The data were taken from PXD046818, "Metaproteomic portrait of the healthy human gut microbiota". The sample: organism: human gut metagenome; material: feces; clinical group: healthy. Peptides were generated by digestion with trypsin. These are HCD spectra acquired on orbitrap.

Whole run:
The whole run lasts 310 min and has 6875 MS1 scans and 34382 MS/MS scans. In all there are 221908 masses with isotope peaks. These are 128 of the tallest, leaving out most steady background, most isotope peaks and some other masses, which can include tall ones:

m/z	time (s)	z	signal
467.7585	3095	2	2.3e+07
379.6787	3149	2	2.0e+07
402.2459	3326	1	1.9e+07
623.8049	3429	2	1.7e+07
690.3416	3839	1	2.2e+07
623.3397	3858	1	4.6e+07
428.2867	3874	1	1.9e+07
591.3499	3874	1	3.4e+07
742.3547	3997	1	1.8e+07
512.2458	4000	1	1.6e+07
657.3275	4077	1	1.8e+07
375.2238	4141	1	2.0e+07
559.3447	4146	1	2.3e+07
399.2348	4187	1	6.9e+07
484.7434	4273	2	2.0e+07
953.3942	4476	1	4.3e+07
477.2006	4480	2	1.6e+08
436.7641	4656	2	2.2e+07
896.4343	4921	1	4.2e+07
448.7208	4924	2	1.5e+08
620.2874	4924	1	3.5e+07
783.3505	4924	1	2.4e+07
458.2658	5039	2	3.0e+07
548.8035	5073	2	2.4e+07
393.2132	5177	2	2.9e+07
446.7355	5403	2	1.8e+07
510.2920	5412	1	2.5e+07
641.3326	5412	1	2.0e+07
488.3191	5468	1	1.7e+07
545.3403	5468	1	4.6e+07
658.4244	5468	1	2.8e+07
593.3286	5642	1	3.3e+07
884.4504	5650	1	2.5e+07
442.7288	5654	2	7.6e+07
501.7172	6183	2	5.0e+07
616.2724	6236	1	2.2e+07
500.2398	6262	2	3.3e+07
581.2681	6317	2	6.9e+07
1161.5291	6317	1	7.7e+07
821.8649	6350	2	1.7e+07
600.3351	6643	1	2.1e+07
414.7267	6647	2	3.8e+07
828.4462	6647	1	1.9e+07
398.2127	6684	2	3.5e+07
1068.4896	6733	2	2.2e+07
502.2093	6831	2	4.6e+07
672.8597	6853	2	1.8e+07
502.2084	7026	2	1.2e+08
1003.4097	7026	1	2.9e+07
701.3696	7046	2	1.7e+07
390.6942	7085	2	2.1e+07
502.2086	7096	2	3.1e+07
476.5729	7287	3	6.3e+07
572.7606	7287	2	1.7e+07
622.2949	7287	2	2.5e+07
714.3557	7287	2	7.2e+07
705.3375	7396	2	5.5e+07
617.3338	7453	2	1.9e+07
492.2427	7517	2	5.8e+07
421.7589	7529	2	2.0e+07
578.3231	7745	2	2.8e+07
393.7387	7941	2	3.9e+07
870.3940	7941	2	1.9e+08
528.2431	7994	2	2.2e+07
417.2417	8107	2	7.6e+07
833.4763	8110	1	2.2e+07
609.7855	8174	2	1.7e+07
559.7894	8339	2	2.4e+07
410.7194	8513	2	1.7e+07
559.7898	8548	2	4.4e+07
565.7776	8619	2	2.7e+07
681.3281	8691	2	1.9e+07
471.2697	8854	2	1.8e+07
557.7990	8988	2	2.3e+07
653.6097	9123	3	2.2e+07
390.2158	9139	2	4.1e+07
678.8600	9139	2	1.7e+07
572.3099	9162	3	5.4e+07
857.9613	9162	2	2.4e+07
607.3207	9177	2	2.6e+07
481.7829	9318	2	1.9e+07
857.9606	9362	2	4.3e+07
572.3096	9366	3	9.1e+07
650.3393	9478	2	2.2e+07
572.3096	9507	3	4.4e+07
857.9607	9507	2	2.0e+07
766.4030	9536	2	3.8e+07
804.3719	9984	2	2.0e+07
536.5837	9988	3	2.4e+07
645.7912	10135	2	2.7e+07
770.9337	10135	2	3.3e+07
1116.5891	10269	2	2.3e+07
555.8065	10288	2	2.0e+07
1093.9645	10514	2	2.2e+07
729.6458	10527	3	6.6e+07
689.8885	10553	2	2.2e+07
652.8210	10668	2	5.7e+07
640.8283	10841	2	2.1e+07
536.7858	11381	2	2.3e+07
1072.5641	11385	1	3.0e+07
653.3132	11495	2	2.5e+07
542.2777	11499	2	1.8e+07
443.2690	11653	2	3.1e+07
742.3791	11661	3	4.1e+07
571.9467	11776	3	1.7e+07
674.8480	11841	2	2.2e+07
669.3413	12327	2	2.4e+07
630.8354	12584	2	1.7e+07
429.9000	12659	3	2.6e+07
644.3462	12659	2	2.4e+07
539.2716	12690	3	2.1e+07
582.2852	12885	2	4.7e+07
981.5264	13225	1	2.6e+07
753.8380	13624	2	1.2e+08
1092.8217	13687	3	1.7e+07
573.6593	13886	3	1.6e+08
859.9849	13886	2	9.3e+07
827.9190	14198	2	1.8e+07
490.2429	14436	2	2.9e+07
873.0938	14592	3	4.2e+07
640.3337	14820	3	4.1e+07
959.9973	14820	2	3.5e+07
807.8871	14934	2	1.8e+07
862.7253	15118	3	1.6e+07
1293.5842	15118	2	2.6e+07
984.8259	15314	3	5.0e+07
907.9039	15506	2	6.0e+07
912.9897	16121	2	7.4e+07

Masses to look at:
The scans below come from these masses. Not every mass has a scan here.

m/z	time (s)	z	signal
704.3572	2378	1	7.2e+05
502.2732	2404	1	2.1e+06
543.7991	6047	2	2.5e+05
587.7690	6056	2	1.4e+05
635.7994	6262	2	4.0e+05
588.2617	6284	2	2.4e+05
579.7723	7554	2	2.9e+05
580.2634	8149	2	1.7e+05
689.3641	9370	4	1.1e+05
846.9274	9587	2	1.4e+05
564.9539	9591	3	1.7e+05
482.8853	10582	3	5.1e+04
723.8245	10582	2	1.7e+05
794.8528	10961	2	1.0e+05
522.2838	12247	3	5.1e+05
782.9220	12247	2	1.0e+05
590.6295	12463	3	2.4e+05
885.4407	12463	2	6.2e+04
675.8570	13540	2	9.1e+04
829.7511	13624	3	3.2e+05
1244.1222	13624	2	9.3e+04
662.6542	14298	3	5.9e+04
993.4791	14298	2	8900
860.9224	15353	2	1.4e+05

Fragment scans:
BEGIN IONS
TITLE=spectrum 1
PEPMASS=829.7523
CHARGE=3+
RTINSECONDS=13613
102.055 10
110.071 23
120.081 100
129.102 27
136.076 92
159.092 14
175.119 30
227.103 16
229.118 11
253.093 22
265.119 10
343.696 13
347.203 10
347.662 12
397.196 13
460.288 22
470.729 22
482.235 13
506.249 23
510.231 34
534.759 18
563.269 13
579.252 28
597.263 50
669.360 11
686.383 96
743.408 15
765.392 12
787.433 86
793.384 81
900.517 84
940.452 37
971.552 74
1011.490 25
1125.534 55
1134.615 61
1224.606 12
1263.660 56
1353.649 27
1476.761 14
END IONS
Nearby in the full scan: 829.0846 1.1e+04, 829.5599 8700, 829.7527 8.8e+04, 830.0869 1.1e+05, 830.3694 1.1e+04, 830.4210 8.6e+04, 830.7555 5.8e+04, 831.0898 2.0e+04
Match: HDTGVSPVFAGGVEYAITPEIATR 99%
Explained peaks: 120.081 is imm F; 686.383 is y6; 136.076 is imm Y; 787.433 is y7; 900.517 is y8; 793.384 is b8; 971.552 is y9; 1134.615 is y10; 1263.660 is y11; 1125.534 is b12; 597.263 is b6; 940.452 is b9; 510.231 is b5; 175.119 is y1; 579.252 is b6-H2O; 1353.649 is b14; 1011.490 is b10; 110.071 is imm H; 506.249 is b10++; 253.093 is b2; 470.729 is b9++; 460.288 is y4; 534.759 is b11++; 227.103 is int. PE; 1476.761 is y14; 482.235 is a5; 563.269 is b12++; 397.196 is b8++; 343.696 is y6++; 1224.606 is b13; 765.392 is a8; 347.662 is b7++; 669.360 is y6-NH3; 229.118 is int. VE; 102.055 is imm E; 347.203 is y3

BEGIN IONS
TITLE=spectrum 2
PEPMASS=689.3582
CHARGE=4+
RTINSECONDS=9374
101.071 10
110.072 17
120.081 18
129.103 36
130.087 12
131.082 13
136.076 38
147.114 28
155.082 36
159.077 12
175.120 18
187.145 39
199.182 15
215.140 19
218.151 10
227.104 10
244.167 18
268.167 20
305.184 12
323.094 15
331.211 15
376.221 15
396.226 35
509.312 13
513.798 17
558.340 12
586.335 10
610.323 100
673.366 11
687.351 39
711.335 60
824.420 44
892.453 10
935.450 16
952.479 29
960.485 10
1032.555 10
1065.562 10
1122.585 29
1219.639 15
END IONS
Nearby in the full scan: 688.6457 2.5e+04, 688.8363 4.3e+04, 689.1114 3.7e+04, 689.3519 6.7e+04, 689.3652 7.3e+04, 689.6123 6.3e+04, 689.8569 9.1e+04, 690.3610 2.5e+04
Match: TISAN[+0.9840]KETAHKEWVVVDATDQVVGR 75% or TISANKETAHKEWVVVDATDQVVGR selected as M+1 15%
Explained peaks (top candidate): 187.145 is a2; 215.140 is b2; 175.120 is y1; 110.072 is imm H; 331.211 is y3; 558.340 is y5; 673.366 is y6; 960.485 is y9; 101.071 is imm Q

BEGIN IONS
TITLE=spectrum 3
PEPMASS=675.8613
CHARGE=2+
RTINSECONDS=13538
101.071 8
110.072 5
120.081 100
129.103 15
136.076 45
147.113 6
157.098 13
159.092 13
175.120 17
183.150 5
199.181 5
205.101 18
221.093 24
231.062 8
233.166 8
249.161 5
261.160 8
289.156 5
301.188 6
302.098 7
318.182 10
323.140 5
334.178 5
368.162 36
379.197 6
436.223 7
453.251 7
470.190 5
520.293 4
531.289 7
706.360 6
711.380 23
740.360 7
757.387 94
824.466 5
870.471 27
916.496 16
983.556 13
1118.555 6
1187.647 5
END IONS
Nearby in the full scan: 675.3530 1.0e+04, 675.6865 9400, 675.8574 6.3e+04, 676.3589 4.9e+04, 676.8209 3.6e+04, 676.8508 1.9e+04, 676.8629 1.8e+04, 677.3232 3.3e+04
Match: YGFLLPES[+27.9949]QIR 85%
Explained peaks: 120.081 is imm F; 757.387 is y6; 136.076 is imm Y; 368.162 is b3; 870.471 is y7; 221.093 is b2; 175.120 is y1; 983.556 is y8; 318.182 is int. GFL; 233.166 is int. FL-CO; 101.071 is imm Q; 261.160 is int. FL; 740.360 is y6-NH3; 531.289 is y4; 379.197 is y6++; 1187.647 is y10; 470.190 is int. PES[+27.9949]Q

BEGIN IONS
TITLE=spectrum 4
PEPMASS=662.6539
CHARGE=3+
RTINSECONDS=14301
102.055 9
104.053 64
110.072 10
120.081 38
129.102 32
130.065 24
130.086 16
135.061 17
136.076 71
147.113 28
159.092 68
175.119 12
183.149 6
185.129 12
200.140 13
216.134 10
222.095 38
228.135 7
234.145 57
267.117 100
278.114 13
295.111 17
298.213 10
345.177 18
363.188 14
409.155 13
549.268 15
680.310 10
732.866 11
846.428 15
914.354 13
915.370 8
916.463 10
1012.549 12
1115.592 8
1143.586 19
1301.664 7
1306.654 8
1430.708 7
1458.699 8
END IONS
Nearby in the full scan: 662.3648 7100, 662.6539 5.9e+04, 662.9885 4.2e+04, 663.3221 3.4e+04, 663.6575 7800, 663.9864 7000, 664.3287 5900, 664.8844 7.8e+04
Match: MYNIADRLETVMWESK 99%
Explained peaks: 267.117 is a2; 136.076 is imm Y; 159.092 is imm W; 104.053 is imm M; 234.145 is y2; 129.102 is y1-H2O; 147.113 is y1; 345.177 is y3-H2O; 295.111 is b2; 130.086 is y1-NH3; 549.268 is y4; 846.428 is y14++; 363.188 is y3; 278.114 is int. YN; 200.140 is int. NI-CO; 409.155 is b3; 185.129 is int. IA; 732.866 is y12++; 216.134 is y2-H2O; 680.310 is y5; 102.055 is imm E; 1306.654 is b11; 228.135 is int. NI

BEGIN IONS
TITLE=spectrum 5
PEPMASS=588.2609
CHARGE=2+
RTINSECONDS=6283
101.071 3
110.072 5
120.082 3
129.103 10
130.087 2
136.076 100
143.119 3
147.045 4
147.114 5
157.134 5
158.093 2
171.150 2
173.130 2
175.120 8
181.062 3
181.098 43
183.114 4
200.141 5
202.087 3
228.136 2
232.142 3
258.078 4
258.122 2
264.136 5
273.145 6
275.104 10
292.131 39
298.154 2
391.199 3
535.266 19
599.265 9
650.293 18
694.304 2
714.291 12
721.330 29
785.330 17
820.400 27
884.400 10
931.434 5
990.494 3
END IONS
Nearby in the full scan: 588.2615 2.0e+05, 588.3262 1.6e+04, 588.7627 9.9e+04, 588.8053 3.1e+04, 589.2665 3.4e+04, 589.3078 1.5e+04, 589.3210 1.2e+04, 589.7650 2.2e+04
Match: YQVAN[+0.9840]GYM[+15.9949]GR 99%
Explained peaks: 136.076 is imm Y; 292.131 is b2; 721.330 is y7-CH4SO; 820.400 is y8-CH4SO; 535.266 is y5-CH4SO; 650.293 is y6-CH4SO; 785.330 is y7; 714.291 is y6; 275.104 is b2-NH3; 884.400 is y8; 599.265 is y5; 175.120 is y1; 264.136 is a2; 200.141 is int. QV-CO; 101.071 is imm Q; 232.142 is y2; 391.199 is b3; 158.093 is y1-NH3; 228.136 is int. QV

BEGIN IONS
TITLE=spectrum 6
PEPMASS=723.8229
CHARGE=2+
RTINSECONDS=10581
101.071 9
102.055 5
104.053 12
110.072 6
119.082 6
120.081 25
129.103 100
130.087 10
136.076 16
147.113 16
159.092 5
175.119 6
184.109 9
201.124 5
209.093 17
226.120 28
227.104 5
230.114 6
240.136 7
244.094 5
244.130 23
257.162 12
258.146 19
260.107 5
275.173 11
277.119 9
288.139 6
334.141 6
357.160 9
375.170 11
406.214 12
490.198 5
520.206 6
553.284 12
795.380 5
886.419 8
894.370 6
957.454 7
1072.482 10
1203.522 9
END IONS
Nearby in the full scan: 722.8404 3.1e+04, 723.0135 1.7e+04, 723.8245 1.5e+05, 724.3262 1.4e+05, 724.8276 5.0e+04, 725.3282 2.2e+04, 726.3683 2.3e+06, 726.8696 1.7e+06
Match: DKMDAGFEFMQK 99%
Explained peaks: 129.103 is y1-H2O; 226.120 is b2-H2O; 120.081 is imm F; 244.130 is b2; 258.146 is y2-NH3; 147.113 is y1; 104.053 is imm M; 257.162 is y2-H2O; 406.214 is y3; 553.284 is y4; 275.173 is y2; 375.170 is b3; 1072.482 is y9; 130.087 is y1-NH3; 101.071 is imm Q; 277.119 is int. FE; 1203.522 is y10; 357.160 is b3-H2O; 886.419 is y7; 957.454 is y8; 334.141 is int. GFE; 894.370 is b8; 260.107 is int. MQ; 490.198 is b4; 244.094 is int. DAG; 227.104 is b2-NH3; 102.055 is imm E

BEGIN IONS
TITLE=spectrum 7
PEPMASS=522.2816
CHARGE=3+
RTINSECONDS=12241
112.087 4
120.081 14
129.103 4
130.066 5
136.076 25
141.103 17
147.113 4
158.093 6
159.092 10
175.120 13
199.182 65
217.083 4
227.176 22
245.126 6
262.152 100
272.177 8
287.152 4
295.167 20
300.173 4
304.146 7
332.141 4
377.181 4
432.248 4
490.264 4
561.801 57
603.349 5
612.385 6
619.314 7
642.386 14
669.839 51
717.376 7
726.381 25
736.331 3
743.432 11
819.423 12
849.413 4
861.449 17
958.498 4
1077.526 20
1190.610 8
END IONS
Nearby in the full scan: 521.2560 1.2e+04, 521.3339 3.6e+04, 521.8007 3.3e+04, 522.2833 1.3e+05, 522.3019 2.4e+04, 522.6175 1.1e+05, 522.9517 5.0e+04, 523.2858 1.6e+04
Match: LLTDFRSELLDSR 99%
Explained peaks: 262.152 is y2; 199.182 is a2; 561.801 is y9++; 669.839 is y11++; 726.381 is y12++; 227.176 is b2; 120.081 is imm F; 175.120 is y1; 819.423 is y7; 619.314 is y10++; 717.376 is y12-H2O++; 245.126 is y2-NH3; 158.093 is y1-NH3; 603.349 is y5; 217.083 is int. TD; 377.181 is y3; 958.498 is y8-NH3; 112.087 is imm R-NH3; 490.264 is y4

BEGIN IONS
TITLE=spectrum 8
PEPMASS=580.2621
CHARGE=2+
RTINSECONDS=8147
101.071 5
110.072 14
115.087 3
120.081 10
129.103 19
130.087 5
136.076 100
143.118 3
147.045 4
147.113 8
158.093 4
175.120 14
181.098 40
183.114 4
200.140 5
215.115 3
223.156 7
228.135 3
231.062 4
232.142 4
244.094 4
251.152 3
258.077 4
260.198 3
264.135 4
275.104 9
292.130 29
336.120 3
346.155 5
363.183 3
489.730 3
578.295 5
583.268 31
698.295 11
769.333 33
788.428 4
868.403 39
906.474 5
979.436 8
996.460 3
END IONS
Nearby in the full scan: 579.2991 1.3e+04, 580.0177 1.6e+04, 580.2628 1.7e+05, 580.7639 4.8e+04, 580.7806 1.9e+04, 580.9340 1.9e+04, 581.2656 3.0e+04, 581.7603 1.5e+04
Compared with scan 5, this peptide measures about 16.00 Da lighter. Recurring here: that scan's b2, y1 and y2. Shifted by that mass: scan 5's y5 to 583.268, y6 to 698.295, y7 to 769.333, y8 to 868.403.
Match: YQVAN[+0.9840]GYMGR 99%
Explained peaks: 136.076 is imm Y; 868.403 is y8; 769.333 is y7; 583.268 is y5; 292.130 is b2; 175.120 is y1; 698.295 is y6; 275.104 is b2-NH3; 979.436 is y9-NH3; 101.071 is imm Q; 200.140 is int. QV-CO; 346.155 is y3-NH3; 232.142 is y2; 244.094 is int. AN[+0.9840]G; 158.093 is y1-NH3; 264.135 is a2; 363.183 is y3; 228.135 is int. QV; 215.115 is y2-NH3; 336.120 is int. N[+0.9840]GY; 996.460 is y9

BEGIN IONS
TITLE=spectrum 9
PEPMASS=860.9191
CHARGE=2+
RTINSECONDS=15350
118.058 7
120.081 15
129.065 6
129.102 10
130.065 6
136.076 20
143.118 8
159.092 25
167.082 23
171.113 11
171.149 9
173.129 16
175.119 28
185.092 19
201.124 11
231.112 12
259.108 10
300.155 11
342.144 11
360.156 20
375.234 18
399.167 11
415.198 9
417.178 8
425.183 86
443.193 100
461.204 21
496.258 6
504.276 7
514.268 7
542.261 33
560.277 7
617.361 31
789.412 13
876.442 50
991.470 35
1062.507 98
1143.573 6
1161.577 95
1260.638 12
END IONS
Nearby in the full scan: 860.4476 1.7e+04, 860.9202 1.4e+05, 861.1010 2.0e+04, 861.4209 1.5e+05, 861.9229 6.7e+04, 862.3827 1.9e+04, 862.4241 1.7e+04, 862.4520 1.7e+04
Match: [-17.0265]-QFTTVVADSGDIESIR 99%
Explained peaks: 443.193 is b4-H2O; 1062.507 is y10; 1161.577 is y11; 876.442 is y8; 991.470 is y9; 542.261 is b5-H2O; 617.361 is y5; 175.119 is y1; 461.204 is b4; 360.156 is b3; 375.234 is y3; 173.129 is int. TV-CO; 120.081 is imm F; 789.412 is y7; 1260.638 is y12; 231.112 is a2; 342.144 is b3-H2O; 171.113 is int. VA; 201.124 is int. TV; 259.108 is b2; 143.118 is int. VA-CO; 504.276 is y4; 560.277 is b5; 1143.573 is y11-H2O

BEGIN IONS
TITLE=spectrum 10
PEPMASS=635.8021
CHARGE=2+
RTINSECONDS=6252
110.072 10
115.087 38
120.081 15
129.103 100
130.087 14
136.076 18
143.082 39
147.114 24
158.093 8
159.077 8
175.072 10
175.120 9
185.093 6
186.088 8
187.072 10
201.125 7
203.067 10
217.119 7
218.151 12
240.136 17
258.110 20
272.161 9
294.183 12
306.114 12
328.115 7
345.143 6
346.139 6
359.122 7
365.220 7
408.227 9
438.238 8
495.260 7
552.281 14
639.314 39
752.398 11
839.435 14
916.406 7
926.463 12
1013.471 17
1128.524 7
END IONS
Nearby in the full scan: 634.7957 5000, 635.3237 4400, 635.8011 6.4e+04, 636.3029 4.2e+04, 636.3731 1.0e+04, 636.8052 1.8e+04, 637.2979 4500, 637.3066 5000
Match: AADSSSISGSNFK 99%
Explained peaks: 129.103 is y1-H2O; 639.314 is y6; 143.082 is b2; 115.087 is a2; 147.114 is y1; 258.110 is b3; 120.081 is imm F; 552.281 is y5; 839.435 is y8; 130.087 is y1-NH3; 926.463 is y9; 294.183 is y2; 752.398 is y7; 187.072 is int. AD; 175.072 is int. SS; 203.067 is int. DS; 408.227 is y3; 159.077 is int. AD-CO; 1128.524 is y11; 495.260 is y4; 201.125 is int. SI; 346.139 is int. SGSN; 345.143 is b4

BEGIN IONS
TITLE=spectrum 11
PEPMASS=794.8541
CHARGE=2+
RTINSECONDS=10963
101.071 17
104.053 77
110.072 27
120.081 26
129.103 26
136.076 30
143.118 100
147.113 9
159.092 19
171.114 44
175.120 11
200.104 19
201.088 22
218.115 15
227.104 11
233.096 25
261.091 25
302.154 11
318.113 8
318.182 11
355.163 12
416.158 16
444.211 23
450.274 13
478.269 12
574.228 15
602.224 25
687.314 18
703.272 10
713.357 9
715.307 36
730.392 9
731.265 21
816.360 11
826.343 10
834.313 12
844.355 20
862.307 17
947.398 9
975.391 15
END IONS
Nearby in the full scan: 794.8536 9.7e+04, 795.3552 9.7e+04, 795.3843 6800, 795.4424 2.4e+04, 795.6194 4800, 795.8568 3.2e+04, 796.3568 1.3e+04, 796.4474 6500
Match: GIMEGEYDHLPEQA 55%
Explained peaks: 143.118 is a2; 104.053 is imm M; 171.114 is b2; 136.076 is imm Y; 110.072 is imm H; 261.091 is int. ME; 233.096 is int. ME-CO; 444.211 is y4; 201.088 is y2-NH3; 200.104 is y2-H2O; 101.071 is imm Q; 416.158 is int. YDH; 218.115 is y2; 355.163 is int. PEQ; 302.154 is b3; 227.104 is int. PE; 318.113 is int. MEG

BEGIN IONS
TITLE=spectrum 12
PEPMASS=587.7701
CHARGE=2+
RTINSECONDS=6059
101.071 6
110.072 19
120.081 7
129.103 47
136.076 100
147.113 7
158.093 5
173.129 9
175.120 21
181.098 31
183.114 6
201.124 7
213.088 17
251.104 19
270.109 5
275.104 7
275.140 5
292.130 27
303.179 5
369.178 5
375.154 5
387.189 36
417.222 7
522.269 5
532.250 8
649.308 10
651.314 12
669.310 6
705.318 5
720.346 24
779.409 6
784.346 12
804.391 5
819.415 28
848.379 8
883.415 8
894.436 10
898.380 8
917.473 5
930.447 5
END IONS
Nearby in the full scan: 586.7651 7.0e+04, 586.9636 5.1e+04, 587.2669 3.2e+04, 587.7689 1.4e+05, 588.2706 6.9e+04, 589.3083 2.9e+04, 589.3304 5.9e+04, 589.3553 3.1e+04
Relative to scan 5, the neutral mass is about 0.98 Da lighter. Recurring here: scan 5's b2 and y1. Moved by the same mass: scan 5's y7 to 784.346, y8 to 883.415.
Match: YQVANGYM[+15.9949]GR 90%
Explained peaks: 136.076 is imm Y; 819.415 is y8-CH4SO; 292.130 is b2; 720.346 is y7-CH4SO; 175.120 is y1; 784.346 is y7; 649.308 is y6-CH4SO; 883.415 is y8; 275.104 is b2-NH3; 101.071 is imm Q; 158.093 is y1-NH3

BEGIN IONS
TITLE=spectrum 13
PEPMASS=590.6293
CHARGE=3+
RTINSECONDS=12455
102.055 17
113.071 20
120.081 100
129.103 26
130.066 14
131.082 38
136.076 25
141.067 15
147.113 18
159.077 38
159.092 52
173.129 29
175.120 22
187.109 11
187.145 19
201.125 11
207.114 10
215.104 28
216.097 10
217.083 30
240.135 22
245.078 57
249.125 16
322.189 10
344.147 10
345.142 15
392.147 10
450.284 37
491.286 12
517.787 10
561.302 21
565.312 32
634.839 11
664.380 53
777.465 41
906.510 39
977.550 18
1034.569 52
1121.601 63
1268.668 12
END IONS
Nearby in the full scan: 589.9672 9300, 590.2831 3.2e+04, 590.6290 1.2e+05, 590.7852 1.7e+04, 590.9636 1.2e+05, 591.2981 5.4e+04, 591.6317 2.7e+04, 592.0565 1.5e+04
Match: GTVDEFSGAEIVDKFR 99%
Explained peaks: 120.081 is imm F; 1121.601 is y10; 245.078 is int. DE; 664.380 is y5; 1034.569 is y9; 777.465 is y6; 906.510 is y7; 131.082 is a2; 159.077 is b2; 450.284 is y3; 565.312 is y4; 217.083 is int. DE-CO; 173.129 is int. TV-CO; 215.104 is int. VD; 175.120 is y1; 240.135 is b3-H2O; 561.302 is y10++; 977.550 is y8; 102.055 is imm E; 345.142 is int. SGAE; 141.067 is b2-H2O; 1268.668 is y11; 187.109 is int. VD-CO; 634.839 is y11++; 201.125 is int. TV; 344.147 is int. VDE; 216.097 is int. SGA; 517.787 is y9++; 322.189 is y2; 392.147 is int. DEF

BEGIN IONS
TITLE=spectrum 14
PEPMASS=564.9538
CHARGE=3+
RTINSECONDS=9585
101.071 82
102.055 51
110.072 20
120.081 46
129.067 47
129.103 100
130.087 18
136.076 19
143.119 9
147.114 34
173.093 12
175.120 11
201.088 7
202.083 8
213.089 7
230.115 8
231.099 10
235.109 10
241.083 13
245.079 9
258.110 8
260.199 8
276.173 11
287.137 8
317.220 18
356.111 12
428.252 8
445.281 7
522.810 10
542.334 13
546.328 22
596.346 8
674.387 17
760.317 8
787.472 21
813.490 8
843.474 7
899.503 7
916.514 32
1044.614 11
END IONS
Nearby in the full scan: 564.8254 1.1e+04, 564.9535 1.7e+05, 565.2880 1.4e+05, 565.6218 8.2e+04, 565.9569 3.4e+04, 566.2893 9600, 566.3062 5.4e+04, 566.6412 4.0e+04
Match: GAEEDFKELQTQGIK 99%
Explained peaks: 129.103 is y1-H2O; 101.071 is a2; 102.055 is imm E; 129.067 is b2; 120.081 is imm F; 147.114 is y1; 916.514 is y8; 546.328 is y5; 787.472 is y7; 130.087 is y1-NH3; 317.220 is y3; 674.387 is y6; 173.093 is int. AE-CO; 276.173 is int. FK; 1044.614 is y9; 522.810 is y9++; 245.079 is int. ED; 760.317 is b7-NH3; 260.199 is y2; 230.115 is a3; 287.137 is int. TQG; 258.110 is b3; 428.252 is y4-NH3; 596.346 is y10++; 445.281 is y4; 201.088 is int. AE

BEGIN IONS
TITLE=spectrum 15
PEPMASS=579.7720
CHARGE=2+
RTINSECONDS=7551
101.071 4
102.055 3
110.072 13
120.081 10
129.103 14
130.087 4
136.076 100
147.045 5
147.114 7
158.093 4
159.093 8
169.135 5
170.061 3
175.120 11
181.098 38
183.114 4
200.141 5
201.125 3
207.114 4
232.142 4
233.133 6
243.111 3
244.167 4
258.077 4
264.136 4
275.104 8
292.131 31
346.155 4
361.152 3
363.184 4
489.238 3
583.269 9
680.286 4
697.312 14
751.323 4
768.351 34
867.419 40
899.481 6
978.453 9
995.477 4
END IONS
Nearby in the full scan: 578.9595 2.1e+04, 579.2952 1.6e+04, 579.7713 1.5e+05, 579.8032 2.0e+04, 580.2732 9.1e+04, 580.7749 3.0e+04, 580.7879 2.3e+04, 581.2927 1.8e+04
Against scan 8, the neutral mass is about 0.98 Da lighter. Recurring here: that scan's b2, y1, y2, y3 and y5. Moved by the same mass: scan 8's y6 to 697.312, y7 to 768.351, y8 to 867.419, y9 to 995.477.
Match: YQVANGYMGR 99%
Explained peaks: 136.076 is imm Y; 867.419 is y8; 768.351 is y7; 292.131 is b2; 697.312 is y6; 175.120 is y1; 583.269 is y5; 978.453 is y9-NH3; 275.104 is b2-NH3; 346.155 is y3-NH3; 101.071 is imm Q; 363.184 is y3; 232.142 is y2; 158.093 is y1-NH3; 995.477 is y9; 751.323 is y7-NH3; 264.136 is a2; 680.286 is y6-NH3; 243.111 is int. ANG

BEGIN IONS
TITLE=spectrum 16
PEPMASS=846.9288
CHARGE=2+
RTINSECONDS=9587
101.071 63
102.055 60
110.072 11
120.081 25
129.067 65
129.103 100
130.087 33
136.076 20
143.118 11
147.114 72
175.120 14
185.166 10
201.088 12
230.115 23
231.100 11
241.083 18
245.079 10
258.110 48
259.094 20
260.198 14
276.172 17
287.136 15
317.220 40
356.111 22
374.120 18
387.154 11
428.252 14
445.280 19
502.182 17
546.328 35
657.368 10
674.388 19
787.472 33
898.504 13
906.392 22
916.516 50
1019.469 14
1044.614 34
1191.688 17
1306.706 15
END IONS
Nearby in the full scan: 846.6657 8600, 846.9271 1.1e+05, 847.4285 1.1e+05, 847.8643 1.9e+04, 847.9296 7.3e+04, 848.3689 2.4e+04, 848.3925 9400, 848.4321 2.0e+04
Same neutral mass as scan 14, at another charge and at about the same time. Recurring here: scan 14's y2, y3, y4, y5, y6, y7, y8 and y9.
Match: GAEEDFKELQTQGIK 99%
Explained peaks: 129.103 is y1-H2O; 147.114 is y1; 129.067 is b2; 101.071 is a2; 102.055 is imm E; 916.516 is y8; 258.110 is b3; 317.220 is y3; 546.328 is y5; 1044.614 is y9; 130.087 is y1-NH3; 787.472 is y7; 120.081 is imm F; 230.115 is a3; 356.111 is int. EED-H2O; 906.392 is b8; 259.094 is int. EE; 674.388 is y6; 445.280 is y4; 241.083 is int. EE-H2O; 374.120 is int. EED; 276.172 is int. FK; 1191.688 is y10; 502.182 is b5; 287.136 is int. TQG; 1306.706 is y11; 260.198 is y2; 428.252 is y4-NH3; 1019.469 is b9; 898.504 is y8-H2O; 201.088 is int. AE; 387.154 is b4; 231.100 is int. EE-CO; 245.079 is int. ED

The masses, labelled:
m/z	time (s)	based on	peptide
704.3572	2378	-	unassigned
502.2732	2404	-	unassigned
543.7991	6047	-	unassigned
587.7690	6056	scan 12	YQVANGYM[+15.9949]GR
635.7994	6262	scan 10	AADSSSISGSNFK
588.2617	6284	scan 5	YQVAN[+0.9840]GYM[+15.9949]GR
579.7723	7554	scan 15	YQVANGYMGR
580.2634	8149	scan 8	YQVAN[+0.9840]GYMGR
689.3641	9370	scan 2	TISAN[+0.9840]KETAHKEWVVVDATDQVVGR (uncertain)
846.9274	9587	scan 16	GAEEDFKELQTQGIK
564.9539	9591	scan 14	GAEEDFKELQTQGIK
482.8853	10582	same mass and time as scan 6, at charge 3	DKMDAGFEFMQK
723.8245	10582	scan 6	DKMDAGFEFMQK
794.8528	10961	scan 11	GIMEGEYDHLPEQA (uncertain)
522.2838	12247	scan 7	LLTDFRSELLDSR
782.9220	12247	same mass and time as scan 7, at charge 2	LLTDFRSELLDSR
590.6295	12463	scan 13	GTVDEFSGAEIVDKFR
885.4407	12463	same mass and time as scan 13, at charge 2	GTVDEFSGAEIVDKFR
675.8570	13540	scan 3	YGFLLPES[+27.9949]QIR
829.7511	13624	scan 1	HDTGVSPVFAGGVEYAITPEIATR
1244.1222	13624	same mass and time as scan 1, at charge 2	HDTGVSPVFAGGVEYAITPEIATR
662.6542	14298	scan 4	MYNIADRLETVMWESK
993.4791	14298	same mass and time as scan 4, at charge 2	MYNIADRLETVMWESK
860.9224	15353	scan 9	[-17.0265]-QFTTVVADSGDIESIR